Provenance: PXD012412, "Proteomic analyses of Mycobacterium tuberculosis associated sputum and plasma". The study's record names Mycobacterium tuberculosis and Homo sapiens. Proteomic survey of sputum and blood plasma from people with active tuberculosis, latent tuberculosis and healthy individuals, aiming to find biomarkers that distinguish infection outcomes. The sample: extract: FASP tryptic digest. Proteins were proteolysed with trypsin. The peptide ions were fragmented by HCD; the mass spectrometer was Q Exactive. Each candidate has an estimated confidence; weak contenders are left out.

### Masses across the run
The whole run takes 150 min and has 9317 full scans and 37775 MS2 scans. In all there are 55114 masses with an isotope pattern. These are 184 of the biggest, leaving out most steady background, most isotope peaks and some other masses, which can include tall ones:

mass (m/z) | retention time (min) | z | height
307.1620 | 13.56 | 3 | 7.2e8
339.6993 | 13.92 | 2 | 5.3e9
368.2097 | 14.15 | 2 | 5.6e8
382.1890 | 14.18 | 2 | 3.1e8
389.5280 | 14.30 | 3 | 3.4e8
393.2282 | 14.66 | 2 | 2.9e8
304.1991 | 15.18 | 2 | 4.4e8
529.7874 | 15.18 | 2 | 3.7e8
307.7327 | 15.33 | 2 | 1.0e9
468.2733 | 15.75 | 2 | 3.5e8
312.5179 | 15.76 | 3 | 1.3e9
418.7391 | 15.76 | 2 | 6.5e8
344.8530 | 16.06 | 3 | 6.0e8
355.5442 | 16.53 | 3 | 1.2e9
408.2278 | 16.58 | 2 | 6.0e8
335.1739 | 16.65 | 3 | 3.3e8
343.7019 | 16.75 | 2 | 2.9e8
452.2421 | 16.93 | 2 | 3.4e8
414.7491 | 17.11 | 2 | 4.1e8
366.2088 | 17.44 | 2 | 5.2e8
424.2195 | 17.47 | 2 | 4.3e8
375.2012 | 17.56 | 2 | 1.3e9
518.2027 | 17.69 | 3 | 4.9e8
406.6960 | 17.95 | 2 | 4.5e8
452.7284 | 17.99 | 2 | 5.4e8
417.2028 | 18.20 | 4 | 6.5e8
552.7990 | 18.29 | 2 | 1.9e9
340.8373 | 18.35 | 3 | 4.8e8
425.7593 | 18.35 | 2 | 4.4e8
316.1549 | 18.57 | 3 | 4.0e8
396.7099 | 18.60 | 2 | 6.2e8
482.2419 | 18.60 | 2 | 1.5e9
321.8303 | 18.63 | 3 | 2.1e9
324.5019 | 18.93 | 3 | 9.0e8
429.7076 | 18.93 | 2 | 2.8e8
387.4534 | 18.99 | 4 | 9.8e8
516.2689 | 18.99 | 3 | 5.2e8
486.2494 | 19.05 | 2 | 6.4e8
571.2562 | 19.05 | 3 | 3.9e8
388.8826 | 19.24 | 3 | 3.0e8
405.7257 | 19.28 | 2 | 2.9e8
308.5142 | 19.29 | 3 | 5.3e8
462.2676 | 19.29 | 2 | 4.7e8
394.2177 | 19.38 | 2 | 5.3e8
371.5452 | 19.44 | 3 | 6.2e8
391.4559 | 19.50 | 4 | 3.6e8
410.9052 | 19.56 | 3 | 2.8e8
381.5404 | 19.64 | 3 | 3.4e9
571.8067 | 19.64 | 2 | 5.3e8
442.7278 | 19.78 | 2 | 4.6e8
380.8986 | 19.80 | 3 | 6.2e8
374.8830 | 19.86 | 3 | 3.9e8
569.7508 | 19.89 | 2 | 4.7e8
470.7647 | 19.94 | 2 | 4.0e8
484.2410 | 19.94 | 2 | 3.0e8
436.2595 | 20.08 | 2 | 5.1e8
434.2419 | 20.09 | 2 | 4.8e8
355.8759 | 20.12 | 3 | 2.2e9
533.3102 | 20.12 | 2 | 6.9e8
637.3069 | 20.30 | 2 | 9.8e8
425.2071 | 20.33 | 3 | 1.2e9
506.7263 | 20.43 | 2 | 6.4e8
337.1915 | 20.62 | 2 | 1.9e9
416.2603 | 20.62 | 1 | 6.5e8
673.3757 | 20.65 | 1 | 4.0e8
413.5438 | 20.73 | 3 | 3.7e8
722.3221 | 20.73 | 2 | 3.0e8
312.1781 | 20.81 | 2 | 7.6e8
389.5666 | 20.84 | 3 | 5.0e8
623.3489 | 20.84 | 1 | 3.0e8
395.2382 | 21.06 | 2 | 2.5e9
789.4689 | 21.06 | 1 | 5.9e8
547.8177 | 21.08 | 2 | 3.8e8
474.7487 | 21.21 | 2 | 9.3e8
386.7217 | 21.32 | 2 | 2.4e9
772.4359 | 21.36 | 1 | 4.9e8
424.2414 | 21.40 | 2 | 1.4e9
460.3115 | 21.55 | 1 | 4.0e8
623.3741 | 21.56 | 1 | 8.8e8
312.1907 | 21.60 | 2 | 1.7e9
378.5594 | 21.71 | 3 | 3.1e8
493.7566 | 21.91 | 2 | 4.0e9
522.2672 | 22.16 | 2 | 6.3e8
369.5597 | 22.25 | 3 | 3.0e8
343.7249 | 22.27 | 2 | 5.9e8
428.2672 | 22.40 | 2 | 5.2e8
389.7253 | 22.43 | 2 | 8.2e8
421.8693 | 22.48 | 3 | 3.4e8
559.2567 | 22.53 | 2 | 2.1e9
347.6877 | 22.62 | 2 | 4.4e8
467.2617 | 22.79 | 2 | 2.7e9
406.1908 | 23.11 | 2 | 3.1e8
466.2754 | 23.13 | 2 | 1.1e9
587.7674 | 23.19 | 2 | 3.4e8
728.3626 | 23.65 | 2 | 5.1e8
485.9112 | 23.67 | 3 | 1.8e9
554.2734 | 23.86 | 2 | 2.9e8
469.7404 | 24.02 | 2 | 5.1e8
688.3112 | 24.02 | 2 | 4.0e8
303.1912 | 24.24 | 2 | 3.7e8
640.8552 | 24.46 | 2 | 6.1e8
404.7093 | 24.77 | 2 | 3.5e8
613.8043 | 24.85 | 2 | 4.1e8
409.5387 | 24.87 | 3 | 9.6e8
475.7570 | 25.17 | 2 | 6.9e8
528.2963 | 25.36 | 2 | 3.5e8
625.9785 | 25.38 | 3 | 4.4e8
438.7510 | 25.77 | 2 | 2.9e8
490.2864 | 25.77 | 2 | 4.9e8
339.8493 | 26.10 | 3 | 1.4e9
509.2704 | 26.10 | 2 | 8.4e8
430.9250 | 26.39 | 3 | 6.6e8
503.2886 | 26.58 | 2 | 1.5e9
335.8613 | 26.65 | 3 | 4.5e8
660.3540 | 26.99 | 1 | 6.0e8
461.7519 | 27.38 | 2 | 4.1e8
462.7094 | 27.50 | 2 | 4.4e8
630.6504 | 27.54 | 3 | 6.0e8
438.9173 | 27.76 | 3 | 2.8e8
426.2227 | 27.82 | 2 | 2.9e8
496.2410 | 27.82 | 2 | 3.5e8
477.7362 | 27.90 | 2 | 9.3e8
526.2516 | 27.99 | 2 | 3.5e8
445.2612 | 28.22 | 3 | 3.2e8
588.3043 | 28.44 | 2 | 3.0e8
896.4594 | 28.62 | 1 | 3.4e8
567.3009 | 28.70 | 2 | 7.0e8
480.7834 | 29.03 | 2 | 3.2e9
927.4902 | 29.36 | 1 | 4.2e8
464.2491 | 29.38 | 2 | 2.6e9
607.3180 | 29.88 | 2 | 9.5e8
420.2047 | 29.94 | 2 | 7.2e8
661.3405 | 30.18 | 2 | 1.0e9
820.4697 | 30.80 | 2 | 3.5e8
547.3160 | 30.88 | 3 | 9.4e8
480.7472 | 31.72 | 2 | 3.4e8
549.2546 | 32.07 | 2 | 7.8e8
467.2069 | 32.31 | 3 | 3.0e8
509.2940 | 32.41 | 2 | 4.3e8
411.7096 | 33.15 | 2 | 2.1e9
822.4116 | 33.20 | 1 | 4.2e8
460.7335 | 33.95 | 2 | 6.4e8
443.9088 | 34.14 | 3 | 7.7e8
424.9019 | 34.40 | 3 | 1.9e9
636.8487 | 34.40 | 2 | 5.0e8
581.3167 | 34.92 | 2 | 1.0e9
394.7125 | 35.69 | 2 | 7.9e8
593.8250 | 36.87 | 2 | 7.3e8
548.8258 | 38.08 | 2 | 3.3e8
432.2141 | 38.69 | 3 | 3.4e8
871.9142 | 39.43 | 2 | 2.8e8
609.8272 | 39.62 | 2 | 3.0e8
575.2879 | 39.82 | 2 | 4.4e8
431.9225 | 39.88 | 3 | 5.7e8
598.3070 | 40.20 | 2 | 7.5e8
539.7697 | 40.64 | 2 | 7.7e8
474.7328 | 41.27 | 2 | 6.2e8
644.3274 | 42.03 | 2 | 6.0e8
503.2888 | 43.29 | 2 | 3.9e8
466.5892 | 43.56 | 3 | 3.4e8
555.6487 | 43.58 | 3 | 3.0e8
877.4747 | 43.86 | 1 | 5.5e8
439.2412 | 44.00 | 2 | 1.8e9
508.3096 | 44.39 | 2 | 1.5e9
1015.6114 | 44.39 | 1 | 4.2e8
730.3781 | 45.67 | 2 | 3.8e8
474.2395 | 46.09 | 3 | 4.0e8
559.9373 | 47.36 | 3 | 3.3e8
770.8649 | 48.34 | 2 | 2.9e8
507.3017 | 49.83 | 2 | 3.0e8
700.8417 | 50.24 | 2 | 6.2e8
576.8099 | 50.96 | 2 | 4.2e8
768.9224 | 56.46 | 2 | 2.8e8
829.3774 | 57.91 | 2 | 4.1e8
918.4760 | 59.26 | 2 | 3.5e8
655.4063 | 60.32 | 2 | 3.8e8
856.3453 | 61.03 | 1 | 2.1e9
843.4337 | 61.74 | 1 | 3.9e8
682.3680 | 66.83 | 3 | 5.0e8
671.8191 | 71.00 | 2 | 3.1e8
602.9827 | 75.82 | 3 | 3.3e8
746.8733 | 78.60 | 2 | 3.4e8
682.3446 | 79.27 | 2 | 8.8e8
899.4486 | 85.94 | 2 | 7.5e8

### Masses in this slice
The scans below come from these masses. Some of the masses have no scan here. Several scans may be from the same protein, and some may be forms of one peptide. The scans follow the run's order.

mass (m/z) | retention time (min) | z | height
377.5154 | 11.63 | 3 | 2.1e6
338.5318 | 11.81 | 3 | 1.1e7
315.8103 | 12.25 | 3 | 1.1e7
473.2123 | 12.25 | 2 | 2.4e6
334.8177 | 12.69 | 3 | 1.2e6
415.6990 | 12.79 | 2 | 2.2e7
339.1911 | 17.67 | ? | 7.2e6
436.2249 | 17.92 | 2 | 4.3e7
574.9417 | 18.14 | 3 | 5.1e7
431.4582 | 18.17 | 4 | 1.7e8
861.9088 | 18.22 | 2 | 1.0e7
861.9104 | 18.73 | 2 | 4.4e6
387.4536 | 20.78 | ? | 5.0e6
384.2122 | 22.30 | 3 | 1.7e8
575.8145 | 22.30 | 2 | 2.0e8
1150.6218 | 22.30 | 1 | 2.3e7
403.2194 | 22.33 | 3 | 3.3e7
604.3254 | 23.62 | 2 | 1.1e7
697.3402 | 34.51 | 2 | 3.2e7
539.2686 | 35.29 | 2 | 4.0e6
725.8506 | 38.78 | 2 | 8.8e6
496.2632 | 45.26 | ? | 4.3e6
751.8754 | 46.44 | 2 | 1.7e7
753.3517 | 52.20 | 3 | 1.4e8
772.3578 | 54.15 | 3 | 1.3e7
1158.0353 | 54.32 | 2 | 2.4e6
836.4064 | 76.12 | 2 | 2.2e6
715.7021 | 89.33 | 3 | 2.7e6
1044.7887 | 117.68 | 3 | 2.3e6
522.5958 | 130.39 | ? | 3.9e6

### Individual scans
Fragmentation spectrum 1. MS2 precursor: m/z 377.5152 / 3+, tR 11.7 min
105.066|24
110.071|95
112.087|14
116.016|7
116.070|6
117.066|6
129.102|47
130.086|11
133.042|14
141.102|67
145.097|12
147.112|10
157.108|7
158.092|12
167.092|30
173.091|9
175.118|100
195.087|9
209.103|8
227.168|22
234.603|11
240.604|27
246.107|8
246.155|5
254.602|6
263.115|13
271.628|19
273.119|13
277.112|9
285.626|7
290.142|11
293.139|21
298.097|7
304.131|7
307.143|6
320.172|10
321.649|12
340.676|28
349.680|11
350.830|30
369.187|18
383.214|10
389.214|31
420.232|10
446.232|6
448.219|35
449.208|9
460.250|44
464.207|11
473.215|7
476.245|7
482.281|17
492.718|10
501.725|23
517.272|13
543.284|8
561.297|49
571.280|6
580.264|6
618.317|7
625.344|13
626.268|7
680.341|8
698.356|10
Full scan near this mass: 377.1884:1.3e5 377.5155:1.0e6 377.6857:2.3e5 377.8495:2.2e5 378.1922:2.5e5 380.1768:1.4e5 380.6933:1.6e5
Matched peaks: y1 +R at 175.118, y2 +D at 290.142, y3 +V at 389.214, y4 +A at 460.250, y5 +T at 561.297, y8++ +SC(cam)H(cam) at 501.725, b4++ at 285.626, y1-H2O at 157.108, y1-NH3 at 158.092, y2-NH3 at 273.119, y5-H2O at 543.284, y6-H2O++ at 369.187, y8-H2O++ at 492.718, b4-NH3++ at 277.112, H immonium at 110.071, R-NH3 immonium at 112.087, C(cam) immonium at 133.042
Candidate peptides:
1. KSC(cam)H(cam)TAVDR, probability 0.35
2. something else, probability 0.65
From: Lactotransferrin (LTF, P02788), if the peptide is right

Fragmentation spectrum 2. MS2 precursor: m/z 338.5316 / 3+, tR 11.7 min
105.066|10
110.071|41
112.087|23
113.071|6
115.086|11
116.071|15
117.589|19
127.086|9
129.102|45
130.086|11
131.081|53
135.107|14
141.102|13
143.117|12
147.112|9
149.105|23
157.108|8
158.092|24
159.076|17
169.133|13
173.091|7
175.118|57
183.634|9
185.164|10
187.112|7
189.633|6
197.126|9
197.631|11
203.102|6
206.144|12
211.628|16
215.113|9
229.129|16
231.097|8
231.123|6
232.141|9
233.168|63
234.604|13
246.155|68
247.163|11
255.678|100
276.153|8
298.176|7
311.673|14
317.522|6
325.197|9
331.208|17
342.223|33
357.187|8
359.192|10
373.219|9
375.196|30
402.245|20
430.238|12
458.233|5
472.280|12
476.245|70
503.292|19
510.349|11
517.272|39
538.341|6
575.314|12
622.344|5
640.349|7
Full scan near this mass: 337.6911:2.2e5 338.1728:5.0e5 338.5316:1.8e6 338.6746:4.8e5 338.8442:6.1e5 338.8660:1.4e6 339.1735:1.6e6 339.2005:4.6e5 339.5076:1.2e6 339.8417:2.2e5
Matched peaks: y1 +R at 175.118, y2 +A at 246.155, y3 +E at 375.196, y4 +T at 476.245, y5 +V at 575.314, b2 +RK(cam) at 342.223, b4 +PV at 538.341, y1-H2O at 157.108, y1-NH3 at 158.092, y2-NH3 at 229.129, y3-H2O at 357.187, y4-H2O at 458.233, b2-NH3 at 325.197, b3-NH3++ at 211.628, a4 at 510.349, int. PVT at 298.176, R-NH3 immonium at 112.087
Candidate peptides:
1. RK(cam)PVTEAR, probability 0.35
2. (cam)-RKPVTEAR, probability 0.35
3. something else, probability 0.30
Same sequence; the site is what is uncertain.
From: Lactotransferrin (LTF, P02788), if the peptide is right

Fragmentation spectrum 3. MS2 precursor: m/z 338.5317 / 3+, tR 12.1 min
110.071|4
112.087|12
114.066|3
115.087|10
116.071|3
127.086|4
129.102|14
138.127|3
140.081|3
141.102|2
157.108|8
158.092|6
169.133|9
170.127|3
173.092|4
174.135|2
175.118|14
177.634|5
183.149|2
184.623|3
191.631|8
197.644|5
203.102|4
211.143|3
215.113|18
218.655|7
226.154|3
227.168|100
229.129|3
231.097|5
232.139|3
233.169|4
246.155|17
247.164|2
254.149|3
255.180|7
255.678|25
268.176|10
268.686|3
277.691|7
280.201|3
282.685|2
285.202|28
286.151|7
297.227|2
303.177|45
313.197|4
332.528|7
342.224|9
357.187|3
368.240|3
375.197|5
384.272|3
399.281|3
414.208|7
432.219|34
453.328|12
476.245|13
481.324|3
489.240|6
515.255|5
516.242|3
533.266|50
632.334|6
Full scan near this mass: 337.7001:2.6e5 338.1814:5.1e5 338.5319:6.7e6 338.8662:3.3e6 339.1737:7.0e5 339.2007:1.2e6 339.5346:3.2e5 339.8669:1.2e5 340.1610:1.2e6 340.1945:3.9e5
Matched peaks: y1 +R at 175.118, y2 +A at 246.155, y3 +E(cam) at 432.219, y4 +T at 533.266, y5 +V at 632.334, b2 +RK at 285.202, b3++ +P at 191.631, b4 +V at 481.324, y1-H2O at 157.108, y1-NH3 at 158.092, y2-NH3 at 229.129, y3-H2O at 414.208, y4-H2O at 515.255, y4-NH3 at 516.242, b2-NH3 at 268.176, b5-H2O++ at 282.685, a4 at 453.328, precursor-H2O+++ at 332.528, R-NH3 immonium at 112.087
Candidate peptides:
1. RKPVTE(cam)AR, probability 0.70
2. something else, probability 0.30
From: Lactotransferrin (LTF, P02788), if the peptide is right

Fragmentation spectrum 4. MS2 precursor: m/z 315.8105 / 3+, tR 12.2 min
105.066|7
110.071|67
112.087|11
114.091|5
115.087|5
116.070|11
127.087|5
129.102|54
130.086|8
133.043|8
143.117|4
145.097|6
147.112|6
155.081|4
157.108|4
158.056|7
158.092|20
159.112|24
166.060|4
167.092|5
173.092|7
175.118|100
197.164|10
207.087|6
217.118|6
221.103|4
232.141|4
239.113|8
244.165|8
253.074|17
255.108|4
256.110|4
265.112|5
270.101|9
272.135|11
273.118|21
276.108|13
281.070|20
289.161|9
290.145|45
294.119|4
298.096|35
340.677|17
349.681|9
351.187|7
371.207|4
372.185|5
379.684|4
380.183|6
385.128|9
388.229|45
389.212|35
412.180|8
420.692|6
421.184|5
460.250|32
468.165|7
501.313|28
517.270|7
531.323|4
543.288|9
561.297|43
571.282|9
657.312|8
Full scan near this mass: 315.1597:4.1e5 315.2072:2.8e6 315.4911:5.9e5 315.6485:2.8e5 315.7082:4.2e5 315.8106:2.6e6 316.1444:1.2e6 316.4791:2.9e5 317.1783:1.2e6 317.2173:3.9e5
Matched peaks: y1 +R at 175.118, y2 +D at 290.145, y3 +V at 389.212, y4 +A at 460.250, y5 +T at 561.297, y6++ +H at 349.681, b3 +SC(cam)H at 385.128, y1-H2O at 157.108, y1-NH3 at 158.092, y2-H2O at 272.135, y2-NH3 at 273.118, y3-H2O at 371.207, y3-NH3 at 372.185, y5-H2O at 543.288, y6-H2O++ at 340.677, y7-H2O++ at 420.692, y7-NH3++ at 421.184, b4-H2O at 468.165, b5-H2O++ at 270.101, int. TA-CO at 145.097, int. TA-H2O at 155.081, int. TA at 173.092, int. HT-H2O at 221.103, int. HT at 239.113, int. C(cam)H at 298.096, H immonium at 110.071, R-NH3 immonium at 112.087, C(cam) immonium at 133.043
Candidate peptides:
1. SC(cam)HTAVDR, probability 0.99
From: Lactotransferrin (LTF, P02788)

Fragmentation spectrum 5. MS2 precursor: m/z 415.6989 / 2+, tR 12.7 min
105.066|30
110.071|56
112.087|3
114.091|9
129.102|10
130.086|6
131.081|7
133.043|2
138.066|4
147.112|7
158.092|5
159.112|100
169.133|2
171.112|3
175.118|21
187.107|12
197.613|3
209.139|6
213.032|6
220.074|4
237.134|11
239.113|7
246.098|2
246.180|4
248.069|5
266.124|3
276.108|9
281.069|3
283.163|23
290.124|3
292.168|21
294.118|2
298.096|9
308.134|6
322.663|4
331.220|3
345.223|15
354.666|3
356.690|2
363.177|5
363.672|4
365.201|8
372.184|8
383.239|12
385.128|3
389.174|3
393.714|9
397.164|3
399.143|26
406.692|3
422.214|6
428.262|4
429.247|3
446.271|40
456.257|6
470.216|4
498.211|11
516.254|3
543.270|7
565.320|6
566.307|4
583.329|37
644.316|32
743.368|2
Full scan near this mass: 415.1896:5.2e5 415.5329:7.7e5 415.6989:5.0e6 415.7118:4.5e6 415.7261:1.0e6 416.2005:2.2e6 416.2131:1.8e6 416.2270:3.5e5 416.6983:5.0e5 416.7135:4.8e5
Matched peaks: y1 +R at 175.118, y3 +GL at 345.223, y4 +T at 446.271, y5 +H at 583.329, y5++ at 292.168, y6++ +C(cam) at 372.184, b2 +SC(cam) at 248.069, b3 +H at 385.128, y1-NH3 at 158.092, y4-H2O at 428.262, y4-NH3 at 429.247, y5-H2O at 565.320, y5-NH3 at 566.307, y5-H2O++ at 283.163, y6-H2O++ at 363.177, y6-NH3++ at 363.672, a2 at 220.074, precursor-H2O++ at 406.692, int. C(cam)HT at 399.143, H immonium at 110.071, R-NH3 immonium at 112.087, C(cam) immonium at 133.043
Candidate peptides:
1. SC(cam)HTGLR, probability 0.99
From: Lactotransferrin (LTF, P02788)

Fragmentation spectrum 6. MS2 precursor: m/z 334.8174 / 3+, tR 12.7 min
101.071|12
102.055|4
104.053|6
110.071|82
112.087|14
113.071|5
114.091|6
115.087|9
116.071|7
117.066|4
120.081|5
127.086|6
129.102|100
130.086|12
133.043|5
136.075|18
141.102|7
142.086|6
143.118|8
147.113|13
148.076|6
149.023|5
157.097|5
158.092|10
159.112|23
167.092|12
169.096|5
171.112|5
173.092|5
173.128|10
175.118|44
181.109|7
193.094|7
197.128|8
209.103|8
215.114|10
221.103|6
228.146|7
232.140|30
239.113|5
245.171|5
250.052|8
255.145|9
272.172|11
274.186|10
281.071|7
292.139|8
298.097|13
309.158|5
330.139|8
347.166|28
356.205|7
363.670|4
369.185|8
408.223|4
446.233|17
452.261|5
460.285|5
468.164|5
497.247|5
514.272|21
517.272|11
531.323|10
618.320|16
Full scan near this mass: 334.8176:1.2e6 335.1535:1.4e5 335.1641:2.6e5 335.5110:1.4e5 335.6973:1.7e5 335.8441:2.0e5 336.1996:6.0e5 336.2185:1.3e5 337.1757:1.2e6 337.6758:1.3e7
Against scan 4, this peptide measures about 57.02 Da heavier. The peaks in common include that scan's y1. Moved by the same mass: that scan's y2 to 347.166, y3 to 446.233, y4 to 517.272, y5 to 618.320.
Matched peaks: y1 +R at 175.118, y2 +D(cam) at 347.166, y3 +V at 446.233, y4 +A at 517.272, y5 +T at 618.320, y1-NH3 at 158.092, y2-NH3 at 330.139, y6-H2O++ at 369.185, b4-H2O at 468.164, H immonium at 110.071, R-NH3 immonium at 112.087, C(cam) immonium at 133.043
Candidate peptides:
1. SC(cam)HTAVD(cam)R, probability 0.75
2. something else, probability 0.25
From: Lactotransferrin (LTF, P02788), if the peptide is right

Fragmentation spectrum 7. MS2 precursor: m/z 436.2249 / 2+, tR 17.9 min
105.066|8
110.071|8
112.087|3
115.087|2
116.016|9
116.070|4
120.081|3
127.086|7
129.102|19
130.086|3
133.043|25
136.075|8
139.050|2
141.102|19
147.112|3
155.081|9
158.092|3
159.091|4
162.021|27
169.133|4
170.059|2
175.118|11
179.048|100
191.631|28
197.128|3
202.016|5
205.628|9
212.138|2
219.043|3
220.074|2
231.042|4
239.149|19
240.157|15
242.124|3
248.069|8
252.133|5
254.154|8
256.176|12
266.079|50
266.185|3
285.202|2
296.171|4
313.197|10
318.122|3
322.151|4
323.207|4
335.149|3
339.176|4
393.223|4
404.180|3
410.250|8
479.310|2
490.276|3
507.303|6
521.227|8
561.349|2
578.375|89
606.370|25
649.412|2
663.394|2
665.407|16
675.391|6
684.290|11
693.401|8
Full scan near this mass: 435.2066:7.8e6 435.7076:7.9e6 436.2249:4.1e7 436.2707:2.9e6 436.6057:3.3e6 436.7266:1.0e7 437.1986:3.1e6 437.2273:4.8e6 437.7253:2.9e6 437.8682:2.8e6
Matched peaks: y1 +C(cam) at 179.048, y2 +S at 266.079, b2 +VR at 256.176, b3 +G at 313.197, b4 +P at 410.250, b4++ at 205.628, b5 +P at 507.303, b5++ at 254.154, b6 +V at 606.370, b7 +S at 693.401, y2-H2O at 248.069, b2-NH3 at 239.149, b3-NH3 at 296.171, b4-NH3 at 393.223, b5-NH3 at 490.276, b7-H2O at 675.391, a3 at 285.202, a5 at 479.310, a6 at 578.375, a7 at 665.407, int. GP-CO at 127.086, int. GP at 155.081, int. PV-CO at 169.133, int. PV at 197.128, int. GPP at 252.133, R-NH3 immonium at 112.087, C(cam) immonium at 133.043
Candidate peptides:
1. VRGPPVSC(cam), probability 0.99
From: Lactotransferrin (LTF, P02788)

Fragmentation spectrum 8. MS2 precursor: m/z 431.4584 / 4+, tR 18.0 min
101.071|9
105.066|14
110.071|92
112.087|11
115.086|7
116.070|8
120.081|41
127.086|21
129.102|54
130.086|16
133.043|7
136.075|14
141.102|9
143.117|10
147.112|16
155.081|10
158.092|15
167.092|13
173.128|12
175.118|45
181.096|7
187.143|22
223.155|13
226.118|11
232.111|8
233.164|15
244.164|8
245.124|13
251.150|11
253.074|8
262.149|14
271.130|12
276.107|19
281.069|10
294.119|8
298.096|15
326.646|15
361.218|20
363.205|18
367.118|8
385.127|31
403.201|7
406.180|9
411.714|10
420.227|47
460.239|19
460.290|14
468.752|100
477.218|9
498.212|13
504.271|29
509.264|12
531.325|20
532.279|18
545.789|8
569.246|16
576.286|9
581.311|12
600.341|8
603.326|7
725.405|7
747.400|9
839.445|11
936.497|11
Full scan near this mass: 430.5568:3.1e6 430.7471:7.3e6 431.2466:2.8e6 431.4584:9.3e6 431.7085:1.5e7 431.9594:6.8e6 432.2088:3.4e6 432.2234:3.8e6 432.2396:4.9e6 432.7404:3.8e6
Matched peaks: y1 +R at 175.118, y2 +S at 262.149, y3 +V at 361.218, y4 +V at 460.290, y5 +A at 531.325, y6 +H(cam) at 725.405, y6++ at 363.205, y7 +N at 839.445, y7++ at 420.227, y8 +P at 936.497, y8++ at 468.752, y9++ +A at 504.271, b3 +SC(cam)H at 385.127, b4 +L at 498.212, b5 +A at 569.246, y1-NH3 at 158.092, y2-NH3 at 245.124, y7-NH3++ at 411.714, y8-NH3++ at 460.239, b3-H2O at 367.118, int. HL-CO at 223.155, int. HL at 251.150, int. C(cam)H at 298.096, int. LAM(ox)A at 403.201, int. PNH(cam) at 406.180, int. APNH(cam) at 477.218, int. PNH(cam)AV at 576.286, H immonium at 110.071, R-NH3 immonium at 112.087, C(cam) immonium at 133.043
Candidate peptides:
1. SC(cam)HLAM(ox)APNH(cam)AVVSR, probability 0.90
From: Lactotransferrin (LTF, P02788)

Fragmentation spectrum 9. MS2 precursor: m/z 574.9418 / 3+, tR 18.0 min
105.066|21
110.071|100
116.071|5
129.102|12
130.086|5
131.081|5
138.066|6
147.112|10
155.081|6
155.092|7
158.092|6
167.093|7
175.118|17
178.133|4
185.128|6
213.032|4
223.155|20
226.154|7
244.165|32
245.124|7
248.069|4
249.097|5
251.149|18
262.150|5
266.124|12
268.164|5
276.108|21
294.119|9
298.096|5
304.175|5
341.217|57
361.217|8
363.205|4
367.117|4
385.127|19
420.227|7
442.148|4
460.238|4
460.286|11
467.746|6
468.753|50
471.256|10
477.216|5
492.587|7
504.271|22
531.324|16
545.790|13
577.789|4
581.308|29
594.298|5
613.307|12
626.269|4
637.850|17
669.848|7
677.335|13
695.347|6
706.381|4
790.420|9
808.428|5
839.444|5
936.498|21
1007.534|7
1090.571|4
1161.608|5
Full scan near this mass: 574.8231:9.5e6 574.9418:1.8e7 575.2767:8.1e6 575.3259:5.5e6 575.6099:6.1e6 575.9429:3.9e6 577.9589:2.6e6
The same neutral mass as scan 8, in a different charge state and at about the same time. The peaks in common include that scan's y4, y5, y6++, y7, y7++, y8, y8++ and y9++.
Matched peaks: y1 +R at 175.118, y2 +S at 262.150, y3 +V at 361.217, y4 +V at 460.286, y5 +A at 531.324, y6++ +H(cam) at 363.205, y7 +N at 839.444, y7++ at 420.227, y8 +P at 936.498, y8++ at 468.753, y9 +A at 1007.534, y9++ at 504.271, y10++ +M(ox) at 577.789, y11++ +A at 613.307, y12++ +L at 669.848, y13+++ +H at 492.587, b2 +SC(cam) at 248.069, b3 +H at 385.127, y1-NH3 at 158.092, y2-NH3 at 245.124, y8-NH3++ at 460.238, y10-CH4SO at 1090.571, y10-CH4SO++ at 545.790, y11-CH4SO at 1161.608, y11-CH4SO++ at 581.308, y12-CH4SO++ at 637.850, b3-H2O at 367.117, int. LA at 185.128, int. HL-CO at 223.155, int. HL at 251.149, int. H(cam)A at 266.124, int. C(cam)H at 298.096, int. APNH(cam) at 477.216, H immonium at 110.071
Candidate peptides:
1. SC(cam)HLAM(ox)APNH(cam)AVVSR, probability 0.90
From: Lactotransferrin (LTF, P02788)

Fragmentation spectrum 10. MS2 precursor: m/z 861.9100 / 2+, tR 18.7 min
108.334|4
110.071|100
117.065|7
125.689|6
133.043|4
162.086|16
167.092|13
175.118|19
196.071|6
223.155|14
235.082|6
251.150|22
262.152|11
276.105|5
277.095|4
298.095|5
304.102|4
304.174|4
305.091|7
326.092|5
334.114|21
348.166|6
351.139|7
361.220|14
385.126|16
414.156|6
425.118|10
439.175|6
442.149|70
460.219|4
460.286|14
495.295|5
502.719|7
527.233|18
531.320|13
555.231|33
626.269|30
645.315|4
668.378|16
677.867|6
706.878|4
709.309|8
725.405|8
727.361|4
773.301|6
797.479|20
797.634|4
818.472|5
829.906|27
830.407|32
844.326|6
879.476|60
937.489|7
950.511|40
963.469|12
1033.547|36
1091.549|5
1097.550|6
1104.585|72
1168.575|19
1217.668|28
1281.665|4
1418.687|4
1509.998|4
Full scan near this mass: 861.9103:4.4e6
Same neutral mass as scan 8, in a different charge state. A modification may sit on another residue here, which would move the fragments between the two sites. The peaks in common include scan 8's y1, y2, y3, y4 and y5.
Matched peaks: y1 +R at 175.118, y2 +S at 262.152, y3 +V at 361.220, y4 +V at 460.286, y5 +A at 531.320, y6 +H at 668.378, y8 +PN at 879.476, y9 +A at 950.511, y10 +M(ox) at 1097.550, y11 +A at 1168.575, y12 +L at 1281.665, b2 +(cam)-SC(cam) at 305.091, b3 +H at 442.149, b4 +L at 555.231, b5 +A at 626.269, b6 +M(ox) at 773.301, y10-CH4SO at 1033.547, y11-CH4SO at 1104.585, y12-CH4SO at 1217.668, b6-CH4SO at 709.309, a1 at 117.065, a2 at 277.095, a3 at 414.156, precursor-CH4SO++ at 829.906, int. HL-CO at 223.155, int. HL at 251.150, int. C(cam)H at 298.095, H immonium at 110.071, C(cam) immonium at 133.043, precursor-CH4SO++ isotope at 830.407
Candidate peptides:
1. (cam)-SC(cam)HLAM(ox)APNHAVVSR, probability 0.75
2. SC(cam)H(cam)LAM(ox)APNHAVVSR, probability 0.15
3. something else, probability 0.10
Same sequence; the site is what is uncertain.
From: Lactotransferrin (LTF, P02788)

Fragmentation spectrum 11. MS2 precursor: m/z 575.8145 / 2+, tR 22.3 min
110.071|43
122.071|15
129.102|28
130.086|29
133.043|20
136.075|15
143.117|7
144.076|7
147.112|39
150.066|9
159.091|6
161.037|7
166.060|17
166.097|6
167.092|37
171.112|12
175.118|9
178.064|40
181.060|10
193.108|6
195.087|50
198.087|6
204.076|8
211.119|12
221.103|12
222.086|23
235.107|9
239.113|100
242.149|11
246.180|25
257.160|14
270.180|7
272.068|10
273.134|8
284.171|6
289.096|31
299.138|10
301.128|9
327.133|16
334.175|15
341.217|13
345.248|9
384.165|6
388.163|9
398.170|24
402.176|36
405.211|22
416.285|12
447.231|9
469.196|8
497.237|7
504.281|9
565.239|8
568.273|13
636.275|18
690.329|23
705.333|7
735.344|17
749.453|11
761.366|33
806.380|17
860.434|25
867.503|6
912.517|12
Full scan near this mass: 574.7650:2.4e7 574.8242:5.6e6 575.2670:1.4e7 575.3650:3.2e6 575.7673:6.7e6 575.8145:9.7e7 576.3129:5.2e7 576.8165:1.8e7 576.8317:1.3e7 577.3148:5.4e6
Matched peaks: y1 +K at 147.112, y2 +V at 246.180, y3 +V at 345.248, y4 +A at 416.285, y7 +YAV at 749.453, y8 +Y at 912.517, b2 +TH at 239.113, b3 +Y at 402.176, b4 +Y at 565.239, b5 +A at 636.275, b6 +V at 735.344, b7 +A at 806.380, y1-H2O at 129.102, y1-NH3 at 130.086, b2-H2O at 221.103, b3-H2O at 384.165, a2 at 211.119, int. AVA at 242.149, int. VAV at 270.180, int. YAV at 334.175, int. AVAV at 341.217, int. YYA at 398.170, int. YAVA at 405.211, int. YYAV at 497.237, H immonium at 110.071, Y immonium at 136.075
Candidate peptides:
1. THYYAVAVVK, probability 0.99
From: Lactotransferrin (LTF, P02788)
Another precursor seems to contribute: C(cam)QVAGWGSQR (2+), giving y1 at 175.118, b2 at 289.096, b3 at 388.163, y4 at 447.231, y6 at 690.329, y7 at 761.366, y8 at 860.434

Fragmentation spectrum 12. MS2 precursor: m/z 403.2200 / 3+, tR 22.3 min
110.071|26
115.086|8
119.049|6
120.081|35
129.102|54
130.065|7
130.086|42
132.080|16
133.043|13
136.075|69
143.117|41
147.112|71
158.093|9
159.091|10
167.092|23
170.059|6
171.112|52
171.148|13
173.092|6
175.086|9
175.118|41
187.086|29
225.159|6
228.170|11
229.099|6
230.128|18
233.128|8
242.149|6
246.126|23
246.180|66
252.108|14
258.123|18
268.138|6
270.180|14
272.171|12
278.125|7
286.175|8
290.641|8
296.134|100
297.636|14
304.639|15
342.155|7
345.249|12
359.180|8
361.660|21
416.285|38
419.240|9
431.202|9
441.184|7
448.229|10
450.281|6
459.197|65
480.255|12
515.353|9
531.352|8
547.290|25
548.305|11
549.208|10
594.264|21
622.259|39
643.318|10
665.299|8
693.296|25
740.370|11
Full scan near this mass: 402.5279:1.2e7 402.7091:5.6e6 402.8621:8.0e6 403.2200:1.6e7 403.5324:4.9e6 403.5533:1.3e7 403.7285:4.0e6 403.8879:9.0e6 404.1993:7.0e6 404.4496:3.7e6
Matched peaks: y1 +K at 147.112, y2 +V at 246.180, y3 +V at 345.249, y4 +A at 416.285, y5 +V at 515.353, b2 +TH(cam) at 296.134, b3 +Y at 459.197, b4 +Y at 622.259, b5 +A at 693.296, y1-H2O at 129.102, y1-NH3 at 130.086, y2-H2O at 228.170, b2-H2O at 278.125, b3-H2O at 441.184, a2 at 268.138, a3 at 431.202, a4 at 594.264, a5 at 665.299, int. AV-CO at 143.117, int. AV at 171.112, int. AVA at 242.149, int. VAV at 270.180, H immonium at 110.071, Y immonium at 136.075
Candidate peptides:
1. TH(cam)YYAVAVVK, probability 0.50
2. (cam)-THYYAVAVVK, probability 0.25
3. something else, probability 0.25
Same sequence; the site is what is uncertain.
From: Lactotransferrin (LTF, P02788), if the peptide is right

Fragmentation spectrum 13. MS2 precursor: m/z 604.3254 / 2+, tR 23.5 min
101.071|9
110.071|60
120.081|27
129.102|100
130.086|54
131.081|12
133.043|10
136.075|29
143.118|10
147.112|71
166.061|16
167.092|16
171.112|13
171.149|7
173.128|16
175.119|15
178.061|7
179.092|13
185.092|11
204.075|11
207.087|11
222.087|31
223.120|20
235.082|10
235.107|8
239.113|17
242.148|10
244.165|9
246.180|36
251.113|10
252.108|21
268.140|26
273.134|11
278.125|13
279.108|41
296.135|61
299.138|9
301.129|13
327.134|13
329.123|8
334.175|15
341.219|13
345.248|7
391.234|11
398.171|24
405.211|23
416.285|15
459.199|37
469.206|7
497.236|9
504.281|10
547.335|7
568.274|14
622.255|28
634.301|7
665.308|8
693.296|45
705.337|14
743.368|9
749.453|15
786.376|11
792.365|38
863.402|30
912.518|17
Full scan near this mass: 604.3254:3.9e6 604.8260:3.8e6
Matched peaks: y1 +K at 147.112, y2 +V at 246.180, y3 +V at 345.248, y4 +A at 416.285, y7 +YAV at 749.453, y8 +Y at 912.518, b2 +(cam)-TH at 296.135, b3 +Y at 459.199, b4 +Y at 622.255, b5 +A at 693.296, b6 +V at 792.365, b7 +A at 863.402, y1-H2O at 129.102, y1-NH3 at 130.086, b2-H2O at 278.125, a1 at 131.081, a2 at 268.140, int. AV-CO at 143.118, int. AV at 171.112, int. YA at 235.107, int. AVA at 242.148, int. HY-CO at 273.134, int. YY-CO at 299.138, int. HY at 301.129, int. YY at 327.134, int. YAV at 334.175, int. AVAV at 341.219, int. YYA at 398.171, int. YAVA at 405.211, int. YYAV at 497.236, H immonium at 110.071, Y immonium at 136.075
Candidate peptides:
1. (cam)-THYYAVAVVK, probability 0.40
2. TH(cam)YYAVAVVK, probability 0.30
3. something else, probability 0.30
Same sequence; the site is what is uncertain.
From: Lactotransferrin (LTF, P02788), if the peptide is right

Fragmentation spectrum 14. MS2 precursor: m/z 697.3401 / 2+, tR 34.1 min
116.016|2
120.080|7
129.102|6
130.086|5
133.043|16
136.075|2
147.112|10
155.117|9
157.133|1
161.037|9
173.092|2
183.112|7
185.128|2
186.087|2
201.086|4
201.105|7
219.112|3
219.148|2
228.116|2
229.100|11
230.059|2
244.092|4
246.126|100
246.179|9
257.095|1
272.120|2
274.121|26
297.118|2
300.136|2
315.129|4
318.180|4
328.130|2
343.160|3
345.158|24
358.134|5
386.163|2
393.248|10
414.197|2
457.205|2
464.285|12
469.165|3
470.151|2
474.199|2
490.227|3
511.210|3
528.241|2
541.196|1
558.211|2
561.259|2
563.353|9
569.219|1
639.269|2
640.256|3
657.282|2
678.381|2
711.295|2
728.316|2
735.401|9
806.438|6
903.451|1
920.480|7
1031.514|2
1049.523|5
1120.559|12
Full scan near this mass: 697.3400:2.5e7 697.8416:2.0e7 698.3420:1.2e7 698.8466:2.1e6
Matched peaks: y1 +K at 147.112, y2 +V at 246.179, y3 +F at 393.248, y4 +A at 464.285, y5 +V at 563.353, y6 +D at 678.381, y7 +G at 735.401, y8 +A at 806.438, y9 +N at 920.480, y10 +E at 1049.523, y11 +A at 1120.559, b2 +C(cam)L at 274.121, b3 +A at 345.158, b4 +E at 474.199, y1-H2O at 129.102, y1-NH3 at 130.086, y9-NH3 at 903.451, y10-H2O at 1031.514, a1 at 133.043, a2 at 246.126, int. LA-CO at 157.133, int. AE-CO at 173.092, int. LA at 185.128, int. NA at 186.087, int. AE at 201.086, int. AF at 219.112, int. EN at 244.092, int. AEN-H2O at 297.118, int. AEN at 315.129, int. VAF at 318.180, int. AGDV at 343.160, int. NAGD at 358.134, int. AENA at 386.163, F immonium at 120.080
Candidate peptides:
1. C(cam)LAENAGDVAFVK, probability 0.99
From: Lactotransferrin (LTF, P02788)

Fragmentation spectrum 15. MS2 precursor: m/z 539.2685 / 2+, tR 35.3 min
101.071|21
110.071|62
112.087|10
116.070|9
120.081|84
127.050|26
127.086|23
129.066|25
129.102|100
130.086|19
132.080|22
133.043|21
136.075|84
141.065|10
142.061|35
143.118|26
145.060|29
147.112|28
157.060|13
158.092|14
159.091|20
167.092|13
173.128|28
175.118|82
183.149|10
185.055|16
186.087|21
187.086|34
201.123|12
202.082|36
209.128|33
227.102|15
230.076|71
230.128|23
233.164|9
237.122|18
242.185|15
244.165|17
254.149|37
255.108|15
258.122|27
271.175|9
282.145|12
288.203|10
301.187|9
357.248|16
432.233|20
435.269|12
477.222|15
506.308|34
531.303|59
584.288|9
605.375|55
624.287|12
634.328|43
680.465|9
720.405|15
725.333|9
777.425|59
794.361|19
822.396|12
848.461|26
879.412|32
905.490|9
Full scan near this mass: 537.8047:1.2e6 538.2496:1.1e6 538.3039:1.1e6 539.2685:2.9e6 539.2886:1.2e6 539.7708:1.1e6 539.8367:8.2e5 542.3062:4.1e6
Matched peaks: y1 +R at 175.118, y2 +I at 288.203, y3 +F at 435.269, y4 +A at 506.308, y5 +V at 605.375, y6 +D at 720.405, y7 +G at 777.425, y8 +A at 848.461, y9 +G at 905.490, b2 +(cam)-DG at 230.076, y1-NH3 at 158.092, y2-NH3 at 271.175, a1 at 145.060, a2 at 202.082, int. GAG at 186.087, R-NH3 immonium at 112.087, F immonium at 120.081
Candidate peptides:
1. (cam)-DGAGDVAFIR, probability 0.65
2. D(cam)GAGDVAFIR, probability 0.25
Same sequence; the site is what is uncertain.
From: Lactotransferrin (LTF, P02788)

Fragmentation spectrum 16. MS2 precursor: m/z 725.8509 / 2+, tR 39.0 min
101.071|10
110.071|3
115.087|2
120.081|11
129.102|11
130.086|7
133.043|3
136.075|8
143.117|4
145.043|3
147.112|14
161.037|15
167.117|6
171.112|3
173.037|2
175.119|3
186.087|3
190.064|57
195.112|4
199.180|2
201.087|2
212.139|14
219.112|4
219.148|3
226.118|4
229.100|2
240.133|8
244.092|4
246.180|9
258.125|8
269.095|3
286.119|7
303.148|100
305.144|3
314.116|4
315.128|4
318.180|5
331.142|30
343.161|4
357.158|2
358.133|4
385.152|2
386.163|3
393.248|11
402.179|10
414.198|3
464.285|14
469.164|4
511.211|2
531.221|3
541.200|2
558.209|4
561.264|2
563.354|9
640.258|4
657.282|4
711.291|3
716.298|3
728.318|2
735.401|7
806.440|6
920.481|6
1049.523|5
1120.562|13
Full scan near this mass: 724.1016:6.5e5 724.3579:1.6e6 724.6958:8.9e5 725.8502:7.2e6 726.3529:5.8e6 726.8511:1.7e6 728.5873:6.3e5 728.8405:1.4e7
Matched peaks: y1 +K at 147.112, y2 +V at 246.180, y3 +F at 393.248, y4 +A at 464.285, y5 +V at 563.354, y7 +GD at 735.401, y8 +A at 806.440, y9 +N at 920.481, y10 +E at 1049.523, y11 +A at 1120.562, b2 +(cam)-C(cam)L at 331.142, b3 +A at 402.179, b4 +E at 531.221, b6 +NA at 716.298, y1-H2O at 129.102, y1-NH3 at 130.086, a1 at 190.064, a2 at 303.148, int. VA-CO at 143.117, int. VA at 171.112, int. NA at 186.087, int. AE at 201.087, int. AF at 219.112, int. EN at 244.092, int. AEN at 315.128, int. VAF at 318.180, int. AGDV at 343.161, int. NAGD at 358.133, int. AENA at 386.163, F immonium at 120.081, C(cam) immonium at 133.043
Candidate peptides:
1. (cam)-C(cam)LAENAGDVAFVK, probability 0.30
2. something else, probability 0.70
From: Lactotransferrin (LTF, P02788), if the peptide is right

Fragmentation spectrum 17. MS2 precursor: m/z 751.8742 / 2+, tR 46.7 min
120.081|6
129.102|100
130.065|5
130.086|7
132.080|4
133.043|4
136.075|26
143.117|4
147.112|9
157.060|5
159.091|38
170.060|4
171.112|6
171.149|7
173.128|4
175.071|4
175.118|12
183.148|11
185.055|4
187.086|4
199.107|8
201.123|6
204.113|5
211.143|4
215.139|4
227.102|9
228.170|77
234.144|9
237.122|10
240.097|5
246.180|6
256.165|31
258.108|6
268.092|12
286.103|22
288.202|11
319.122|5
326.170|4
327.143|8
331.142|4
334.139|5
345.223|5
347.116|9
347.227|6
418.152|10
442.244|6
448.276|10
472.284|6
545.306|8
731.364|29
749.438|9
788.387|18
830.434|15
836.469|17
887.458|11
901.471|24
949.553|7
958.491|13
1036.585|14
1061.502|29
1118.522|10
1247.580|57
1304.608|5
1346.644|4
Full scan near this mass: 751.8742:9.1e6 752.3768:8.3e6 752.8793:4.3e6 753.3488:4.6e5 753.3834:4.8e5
Matched peaks: none made
Candidate peptides: no peptide assigned

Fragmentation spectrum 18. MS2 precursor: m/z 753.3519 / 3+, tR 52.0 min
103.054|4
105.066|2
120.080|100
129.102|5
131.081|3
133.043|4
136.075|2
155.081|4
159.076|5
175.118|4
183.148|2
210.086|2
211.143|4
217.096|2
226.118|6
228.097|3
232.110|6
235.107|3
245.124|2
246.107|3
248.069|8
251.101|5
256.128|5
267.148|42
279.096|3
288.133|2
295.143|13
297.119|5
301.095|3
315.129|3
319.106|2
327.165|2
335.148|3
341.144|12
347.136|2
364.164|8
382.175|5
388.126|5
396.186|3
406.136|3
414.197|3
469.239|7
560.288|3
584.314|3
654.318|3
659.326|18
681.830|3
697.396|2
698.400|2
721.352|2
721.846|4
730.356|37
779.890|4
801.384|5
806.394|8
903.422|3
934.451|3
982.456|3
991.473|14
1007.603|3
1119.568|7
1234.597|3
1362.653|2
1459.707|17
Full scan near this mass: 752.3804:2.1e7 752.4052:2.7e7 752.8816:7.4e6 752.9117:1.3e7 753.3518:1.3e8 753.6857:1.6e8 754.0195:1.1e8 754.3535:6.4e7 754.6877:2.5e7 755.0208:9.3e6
Matched peaks: y1 +R at 175.118, y2 +C(cam) at 335.148, y5 +PNL at 659.326, y6 +F at 806.394, y7 +Q at 934.451, y8 +G at 991.473, y9 +K at 1119.568, y9++ at 560.288, y10 +D at 1234.597, y12 +GA at 1362.653, y12++ at 681.830, y13 +P at 1459.707, y13++ at 730.356, y14++ +V at 779.890, y16++ +SC(cam) at 903.422, y18++ +SA at 982.456, b2 +FF at 295.143, b3 +S at 382.175, y13-H2O++ at 721.352, y13-NH3++ at 721.846, b3-H2O at 364.164, a2 at 267.148, int. SA-CO at 131.081, int. PG at 155.081, int. SA at 159.076, int. FS-H2O at 217.096, int. PGA at 226.118, int. SAS-H2O at 228.097, int. FS at 235.107, int. SAS at 246.107, int. SC(cam) at 248.069, int. ASC(cam)-H2O at 301.095, int. ASC(cam) at 319.106, int. PGAD at 341.144, int. SC(cam)V at 347.136, int. SASC(cam) at 406.136, int. PGADK at 469.239, F immonium at 120.080, C(cam) immonium at 133.043
Candidate peptides:
1. FFSASC(cam)VPGADKGQFPNLC(cam)R, probability 0.99
From: Lactotransferrin (LTF, P02788)

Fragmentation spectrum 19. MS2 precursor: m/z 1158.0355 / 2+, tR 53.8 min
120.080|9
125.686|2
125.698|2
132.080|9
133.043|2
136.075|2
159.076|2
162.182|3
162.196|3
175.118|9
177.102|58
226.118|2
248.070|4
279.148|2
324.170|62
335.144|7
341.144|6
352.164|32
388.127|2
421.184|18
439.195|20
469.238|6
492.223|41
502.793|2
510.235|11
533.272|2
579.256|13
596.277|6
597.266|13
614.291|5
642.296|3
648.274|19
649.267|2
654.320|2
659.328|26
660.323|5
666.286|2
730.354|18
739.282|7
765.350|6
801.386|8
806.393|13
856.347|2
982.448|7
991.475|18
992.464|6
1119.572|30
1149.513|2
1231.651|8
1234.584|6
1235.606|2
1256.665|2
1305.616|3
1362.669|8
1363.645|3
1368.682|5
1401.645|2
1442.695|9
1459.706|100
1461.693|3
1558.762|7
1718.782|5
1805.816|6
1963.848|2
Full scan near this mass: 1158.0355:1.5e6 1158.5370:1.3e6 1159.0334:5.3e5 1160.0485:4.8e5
Relative to scan 18, the neutral mass is about 57.02 Da heavier. The peaks in common include scan 18's y6, y8, y9, y10, y12, y13, y13++ and y18++. Shifted by that mass: scan 18's b2 to 352.164, b3 to 439.195.
Matched peaks: y1 +R at 175.118, y2 +C(cam) at 335.144, y5 +PNL at 659.328, y6 +F at 806.393, y8 +GQ at 991.475, y9 +K at 1119.572, y10 +D at 1234.584, y11 +A at 1305.616, y12 +G at 1362.669, y13 +P at 1459.706, y13++ at 730.354, y14 +V at 1558.762, y15 +C(cam) at 1718.782, y16 +S at 1805.816, y18++ +SA at 982.448, b2 +(cam)-FF at 352.164, b3 +S at 439.195, b4 +A at 510.235, b5 +S at 597.266, b7 +C(cam)V at 856.347, y5-NH3 at 642.296, y13-NH3 at 1442.695, b3-H2O at 421.184, b4-H2O at 492.223, b5-H2O at 579.256, b6-H2O at 739.282, a1 at 177.102, a2 at 324.170, precursor-NH3++ at 1149.513, int. SA at 159.076, int. PGA at 226.118, int. SC(cam) at 248.070, int. PGAD at 341.144, int. PGADK at 469.238, F immonium at 120.080, C(cam) immonium at 133.043
Candidate peptides:
1. (cam)-FFSASC(cam)VPGADKGQFPNLC(cam)R, probability 0.75
2. something else, probability 0.25
From: Lactotransferrin (LTF, P02788), if the peptide is right

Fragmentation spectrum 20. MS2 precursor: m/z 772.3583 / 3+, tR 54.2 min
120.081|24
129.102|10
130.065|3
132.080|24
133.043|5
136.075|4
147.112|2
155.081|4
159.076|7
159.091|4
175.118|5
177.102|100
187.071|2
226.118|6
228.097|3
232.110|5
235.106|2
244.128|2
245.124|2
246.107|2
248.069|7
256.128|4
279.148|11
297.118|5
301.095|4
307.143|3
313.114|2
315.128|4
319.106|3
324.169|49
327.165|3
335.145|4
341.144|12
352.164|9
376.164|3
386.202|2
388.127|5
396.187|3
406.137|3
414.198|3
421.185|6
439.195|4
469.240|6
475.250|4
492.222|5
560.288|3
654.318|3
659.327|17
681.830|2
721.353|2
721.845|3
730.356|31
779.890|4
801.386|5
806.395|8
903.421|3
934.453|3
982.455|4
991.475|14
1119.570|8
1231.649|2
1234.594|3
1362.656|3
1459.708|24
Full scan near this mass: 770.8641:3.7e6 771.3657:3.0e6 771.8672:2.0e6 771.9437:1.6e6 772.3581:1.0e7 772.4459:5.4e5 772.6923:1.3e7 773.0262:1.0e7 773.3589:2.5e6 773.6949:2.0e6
Against scan 18, the neutral mass is about 57.02 Da heavier. The peaks in common include that scan's y10, y12, y12++, y13, y13++, y14++, y16++ and y18++. Moved by the same mass: that scan's b2 to 352.164, b3 to 439.195.
Matched peaks: y1 +R at 175.118, y2 +C(cam) at 335.145, y5 +PNL at 659.327, y6 +F at 806.395, y7 +Q at 934.453, y8 +G at 991.475, y9 +K at 1119.570, y9++ at 560.288, y10 +D at 1234.594, y12 +GA at 1362.656, y12++ at 681.830, y13 +P at 1459.708, y13++ at 730.356, y14++ +V at 779.890, y16++ +SC(cam) at 903.421, y18++ +SA at 982.455, b2 +(cam)-FF at 352.164, b3 +S at 439.195, y13-H2O++ at 721.353, y13-NH3++ at 721.845, b3-H2O at 421.185, b4-H2O at 492.222, a1 at 177.102, a2 at 324.169, int. PG at 155.081, int. SA at 159.076, int. AD at 187.071, int. PGA at 226.118, int. SAS-H2O at 228.097, int. FS at 235.106, int. DK at 244.128, int. SAS at 246.107, int. SC(cam) at 248.069, int. ASC(cam)-H2O at 301.095, int. ASC(cam) at 319.106, int. PGAD at 341.144, int. SASC(cam) at 406.137, int. PGADK at 469.240, F immonium at 120.081, C(cam) immonium at 133.043
Candidate peptides:
1. (cam)-FFSASC(cam)VPGADKGQFPNLC(cam)R, probability 0.70
2. something else, probability 0.30
From: Lactotransferrin (LTF, P02788), if the peptide is right

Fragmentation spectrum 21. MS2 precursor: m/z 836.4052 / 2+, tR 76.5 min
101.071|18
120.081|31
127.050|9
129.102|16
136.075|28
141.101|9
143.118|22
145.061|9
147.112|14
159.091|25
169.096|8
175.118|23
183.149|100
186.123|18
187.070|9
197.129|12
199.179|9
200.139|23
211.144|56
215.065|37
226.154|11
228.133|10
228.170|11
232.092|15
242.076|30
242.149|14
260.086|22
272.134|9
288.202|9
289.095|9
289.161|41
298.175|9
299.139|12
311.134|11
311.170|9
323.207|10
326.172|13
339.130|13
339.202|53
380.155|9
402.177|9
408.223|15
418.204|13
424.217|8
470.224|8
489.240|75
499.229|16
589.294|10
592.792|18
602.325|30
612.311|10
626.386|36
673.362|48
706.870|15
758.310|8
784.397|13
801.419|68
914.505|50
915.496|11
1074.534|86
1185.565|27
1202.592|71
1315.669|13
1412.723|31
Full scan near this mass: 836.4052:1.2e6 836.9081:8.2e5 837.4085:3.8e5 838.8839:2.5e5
Matched peaks: y1 +R at 175.118, y2 +N at 289.161, y3 +E at 418.204, y4 +A at 489.240, y5 +I at 602.325, y6 +A at 673.362, y7 +Q at 801.419, y8 +I at 914.505, y9 +C(cam) at 1074.534, y10 +Q at 1202.592, y11 +I at 1315.669, y12 +P at 1412.723, y12++ at 706.870, b2 +D(cam)S at 260.086, b4 +PI at 470.224, b6 +QC(cam) at 758.310, y2-NH3 at 272.134, y7-NH3 at 784.397, y10-NH3 at 1185.565, y10-H2O++ at 592.792, b2-H2O at 242.076, b3-H2O at 339.130, a1 at 145.061, a2 at 232.092, int. PI-CO at 183.149, int. PI at 211.144, int. IQ at 242.149, int. QC(cam) at 289.095, int. SPI at 298.175, int. PIQ at 339.202, int. IQC(cam) at 402.177, int. PIQC(cam) at 499.229, Q immonium at 101.071
Candidate peptides:
1. D(cam)SPIQC(cam)IQAIAENR, probability 0.35
2. (cam)-DSPIQC(cam)IQAIAENR, probability 0.35
3. something else, probability 0.30
Same sequence; the site is what is uncertain.
From: Lactotransferrin (LTF, P02788), if the peptide is right

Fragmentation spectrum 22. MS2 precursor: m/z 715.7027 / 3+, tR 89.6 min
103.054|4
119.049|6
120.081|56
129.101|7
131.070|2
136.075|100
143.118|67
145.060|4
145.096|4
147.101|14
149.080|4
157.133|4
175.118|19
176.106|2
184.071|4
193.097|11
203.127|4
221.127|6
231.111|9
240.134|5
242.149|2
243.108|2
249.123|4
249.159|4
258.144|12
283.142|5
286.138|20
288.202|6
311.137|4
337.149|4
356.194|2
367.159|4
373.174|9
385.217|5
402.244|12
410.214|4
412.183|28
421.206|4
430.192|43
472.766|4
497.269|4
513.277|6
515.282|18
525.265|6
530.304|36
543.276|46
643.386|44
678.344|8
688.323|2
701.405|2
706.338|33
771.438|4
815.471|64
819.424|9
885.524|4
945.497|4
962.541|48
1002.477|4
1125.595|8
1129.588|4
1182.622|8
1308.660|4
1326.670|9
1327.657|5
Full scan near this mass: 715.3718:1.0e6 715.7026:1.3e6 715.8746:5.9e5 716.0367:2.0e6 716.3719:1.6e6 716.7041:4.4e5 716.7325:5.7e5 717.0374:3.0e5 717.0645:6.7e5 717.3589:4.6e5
Matched peaks: y1 +R at 175.118, y2 +L at 288.202, y3 +N at 402.244, y4 +Q at 530.304, y5 +I at 643.386, y7 +TA at 815.471, y8 +F at 962.541, y9 +Y at 1125.595, y10 +G at 1182.622, y12 +GS at 1326.670, b2 +(cam)-ID at 286.138, b3 +S at 373.174, b4 +G at 430.192, b5 +L at 543.276, b6 +Y at 706.338, b7 +L at 819.424, y3-NH3 at 385.217, y4-NH3 at 513.277, y8-H2O++ at 472.766, y12-H2O at 1308.660, b4-H2O at 412.183, b5-H2O at 525.265, b6-H2O at 688.323, b10-H2O at 1002.477, a1 at 143.118, a2 at 258.144, a5 at 515.282, a6 at 678.344, int. SG at 145.060, int. FT-CO at 221.127, int. FT-H2O at 231.111, int. IQ at 242.149, int. QN at 243.108, int. FT at 249.123, int. YF-CO at 283.142, int. YF at 311.137, int. IQN at 356.194, int. SGLY at 421.206, F immonium at 120.081, Y immonium at 136.075
Candidate peptides:
1. (cam)-IDSGLYLGSGYFTAIQNLR, probability 0.60
2. ID(cam)SGLYLGSGYFTAIQNLR, probability 0.10
3. something else, probability 0.30
Same sequence; the site is what is uncertain.
From: Lactotransferrin (LTF, P02788), if the peptide is right

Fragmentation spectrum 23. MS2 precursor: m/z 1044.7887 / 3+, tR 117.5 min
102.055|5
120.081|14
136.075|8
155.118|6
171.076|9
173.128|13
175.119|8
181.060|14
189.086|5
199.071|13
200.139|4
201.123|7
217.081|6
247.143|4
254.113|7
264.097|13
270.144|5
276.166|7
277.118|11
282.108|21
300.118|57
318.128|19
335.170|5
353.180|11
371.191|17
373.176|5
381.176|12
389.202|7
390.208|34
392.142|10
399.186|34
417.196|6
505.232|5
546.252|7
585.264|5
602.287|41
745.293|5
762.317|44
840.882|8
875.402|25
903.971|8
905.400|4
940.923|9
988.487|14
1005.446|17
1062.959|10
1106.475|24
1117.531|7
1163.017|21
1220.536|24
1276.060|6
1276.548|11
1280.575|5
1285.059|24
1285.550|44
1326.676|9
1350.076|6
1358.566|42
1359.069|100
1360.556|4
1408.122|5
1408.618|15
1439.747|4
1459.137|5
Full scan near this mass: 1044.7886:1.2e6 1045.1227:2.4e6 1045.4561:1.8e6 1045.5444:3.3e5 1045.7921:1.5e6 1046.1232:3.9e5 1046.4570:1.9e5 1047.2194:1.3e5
Matched peaks: y1 +R at 175.119, y2 +T at 276.166, y3 +N at 390.208, y4 +D at 505.232, y5 +P at 602.287, y6 +C(cam) at 762.317, y7 +L at 875.402, y8 +L at 988.487, y9 +E at 1117.531, y13++ at 840.882, y14++ +E at 905.400, y15++ +A at 940.923, y16++ +E at 1005.446, y17++ +D at 1062.959, y18++ +S at 1106.475, y19++ +L at 1163.017, y20++ +D at 1220.536, y21++ +E at 1285.059, y23++ +VF at 1408.122, b2 +ES at 217.081, b3 +T at 318.128, b4 +V at 417.196, y5-NH3 at 585.264, y6-NH3 at 745.293, y21-NH3++ at 1276.548, y22-NH3++ at 1350.076, b2-H2O at 199.071, b3-H2O at 300.118, b4-H2O at 399.186, b5-H2O at 546.252, a1 at 102.055, a2 at 189.086, a4 at 389.202, int. TV-CO at 173.128, int. TV at 201.123, int. VF at 247.143, int. FE at 277.118, int. FED at 392.142, F immonium at 120.081, Y immonium at 136.075, y21++ isotope at 1285.550, y23++ isotope at 1408.618
Candidate peptides:
1. ESTVFEDLSDEAERDEYELLC(cam)PDNTR, probability 0.99
From: Lactotransferrin (LTF, P02788)

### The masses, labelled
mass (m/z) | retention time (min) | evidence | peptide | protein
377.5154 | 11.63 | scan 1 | KSC(cam)H(cam)TAVDR (only a guess) | LTF, if the peptide is right
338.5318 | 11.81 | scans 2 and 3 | RKPVTE(cam)AR (uncertain) | LTF, if the peptide is right
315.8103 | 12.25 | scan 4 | SC(cam)HTAVDR | LTF
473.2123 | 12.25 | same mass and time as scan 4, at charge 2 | SC(cam)HTAVDR | LTF
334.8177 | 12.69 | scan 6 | SC(cam)HTAVD(cam)R (uncertain) | LTF, if the peptide is right
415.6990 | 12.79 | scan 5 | SC(cam)HTGLR | LTF
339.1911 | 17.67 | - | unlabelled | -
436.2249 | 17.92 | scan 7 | VRGPPVSC(cam) | LTF
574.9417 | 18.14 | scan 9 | SC(cam)HLAM(ox)APNH(cam)AVVSR | LTF
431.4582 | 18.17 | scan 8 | SC(cam)HLAM(ox)APNH(cam)AVVSR | LTF
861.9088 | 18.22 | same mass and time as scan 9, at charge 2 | SC(cam)HLAM(ox)APNH(cam)AVVSR | LTF
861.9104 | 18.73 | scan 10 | (cam)-SC(cam)HLAM(ox)APNHAVVSR (site uncertain) | LTF
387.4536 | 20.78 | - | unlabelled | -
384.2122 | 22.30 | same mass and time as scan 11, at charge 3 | THYYAVAVVK | LTF
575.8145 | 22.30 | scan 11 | THYYAVAVVK | LTF
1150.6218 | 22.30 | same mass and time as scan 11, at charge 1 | THYYAVAVVK | LTF
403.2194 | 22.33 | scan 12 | TH(cam)YYAVAVVK (only a guess) | LTF, if the peptide is right
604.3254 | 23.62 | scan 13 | (cam)-THYYAVAVVK (only a guess) | LTF, if the peptide is right
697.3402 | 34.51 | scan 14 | C(cam)LAENAGDVAFVK | LTF
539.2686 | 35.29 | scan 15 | (cam)-DGAGDVAFIR (site uncertain) | LTF
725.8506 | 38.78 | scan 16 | (cam)-C(cam)LAENAGDVAFVK (only a guess) | LTF, if the peptide is right
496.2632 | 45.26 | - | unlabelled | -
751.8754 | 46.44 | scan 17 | unlabelled | -
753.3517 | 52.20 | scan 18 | FFSASC(cam)VPGADKGQFPNLC(cam)R | LTF
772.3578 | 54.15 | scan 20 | (cam)-FFSASC(cam)VPGADKGQFPNLC(cam)R (uncertain) | LTF, if the peptide is right
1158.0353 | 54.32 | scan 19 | (cam)-FFSASC(cam)VPGADKGQFPNLC(cam)R (uncertain) | LTF, if the peptide is right
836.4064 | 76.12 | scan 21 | D(cam)SPIQC(cam)IQAIAENR (only a guess) | LTF, if the peptide is right
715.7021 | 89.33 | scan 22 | (cam)-IDSGLYLGSGYFTAIQNLR (uncertain) | LTF, if the peptide is right
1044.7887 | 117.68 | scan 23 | ESTVFEDLSDEAERDEYELLC(cam)PDNTR | LTF
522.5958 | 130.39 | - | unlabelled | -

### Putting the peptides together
- Scans 4, 5, 7, 8, 9, 10, 11, 14, 15, 18 and 23: 9 peptides of Lactotransferrin (LTF, P02788). These scans cover residues 48-55, 109-118, 133-139, 171-190, 220-255, 477-484, 553-565 and 607-621 of its 710 residues. Scans 1, 2, 3, 6, 12, 13, 16, 19, 20, 21 and 22 may belong here too.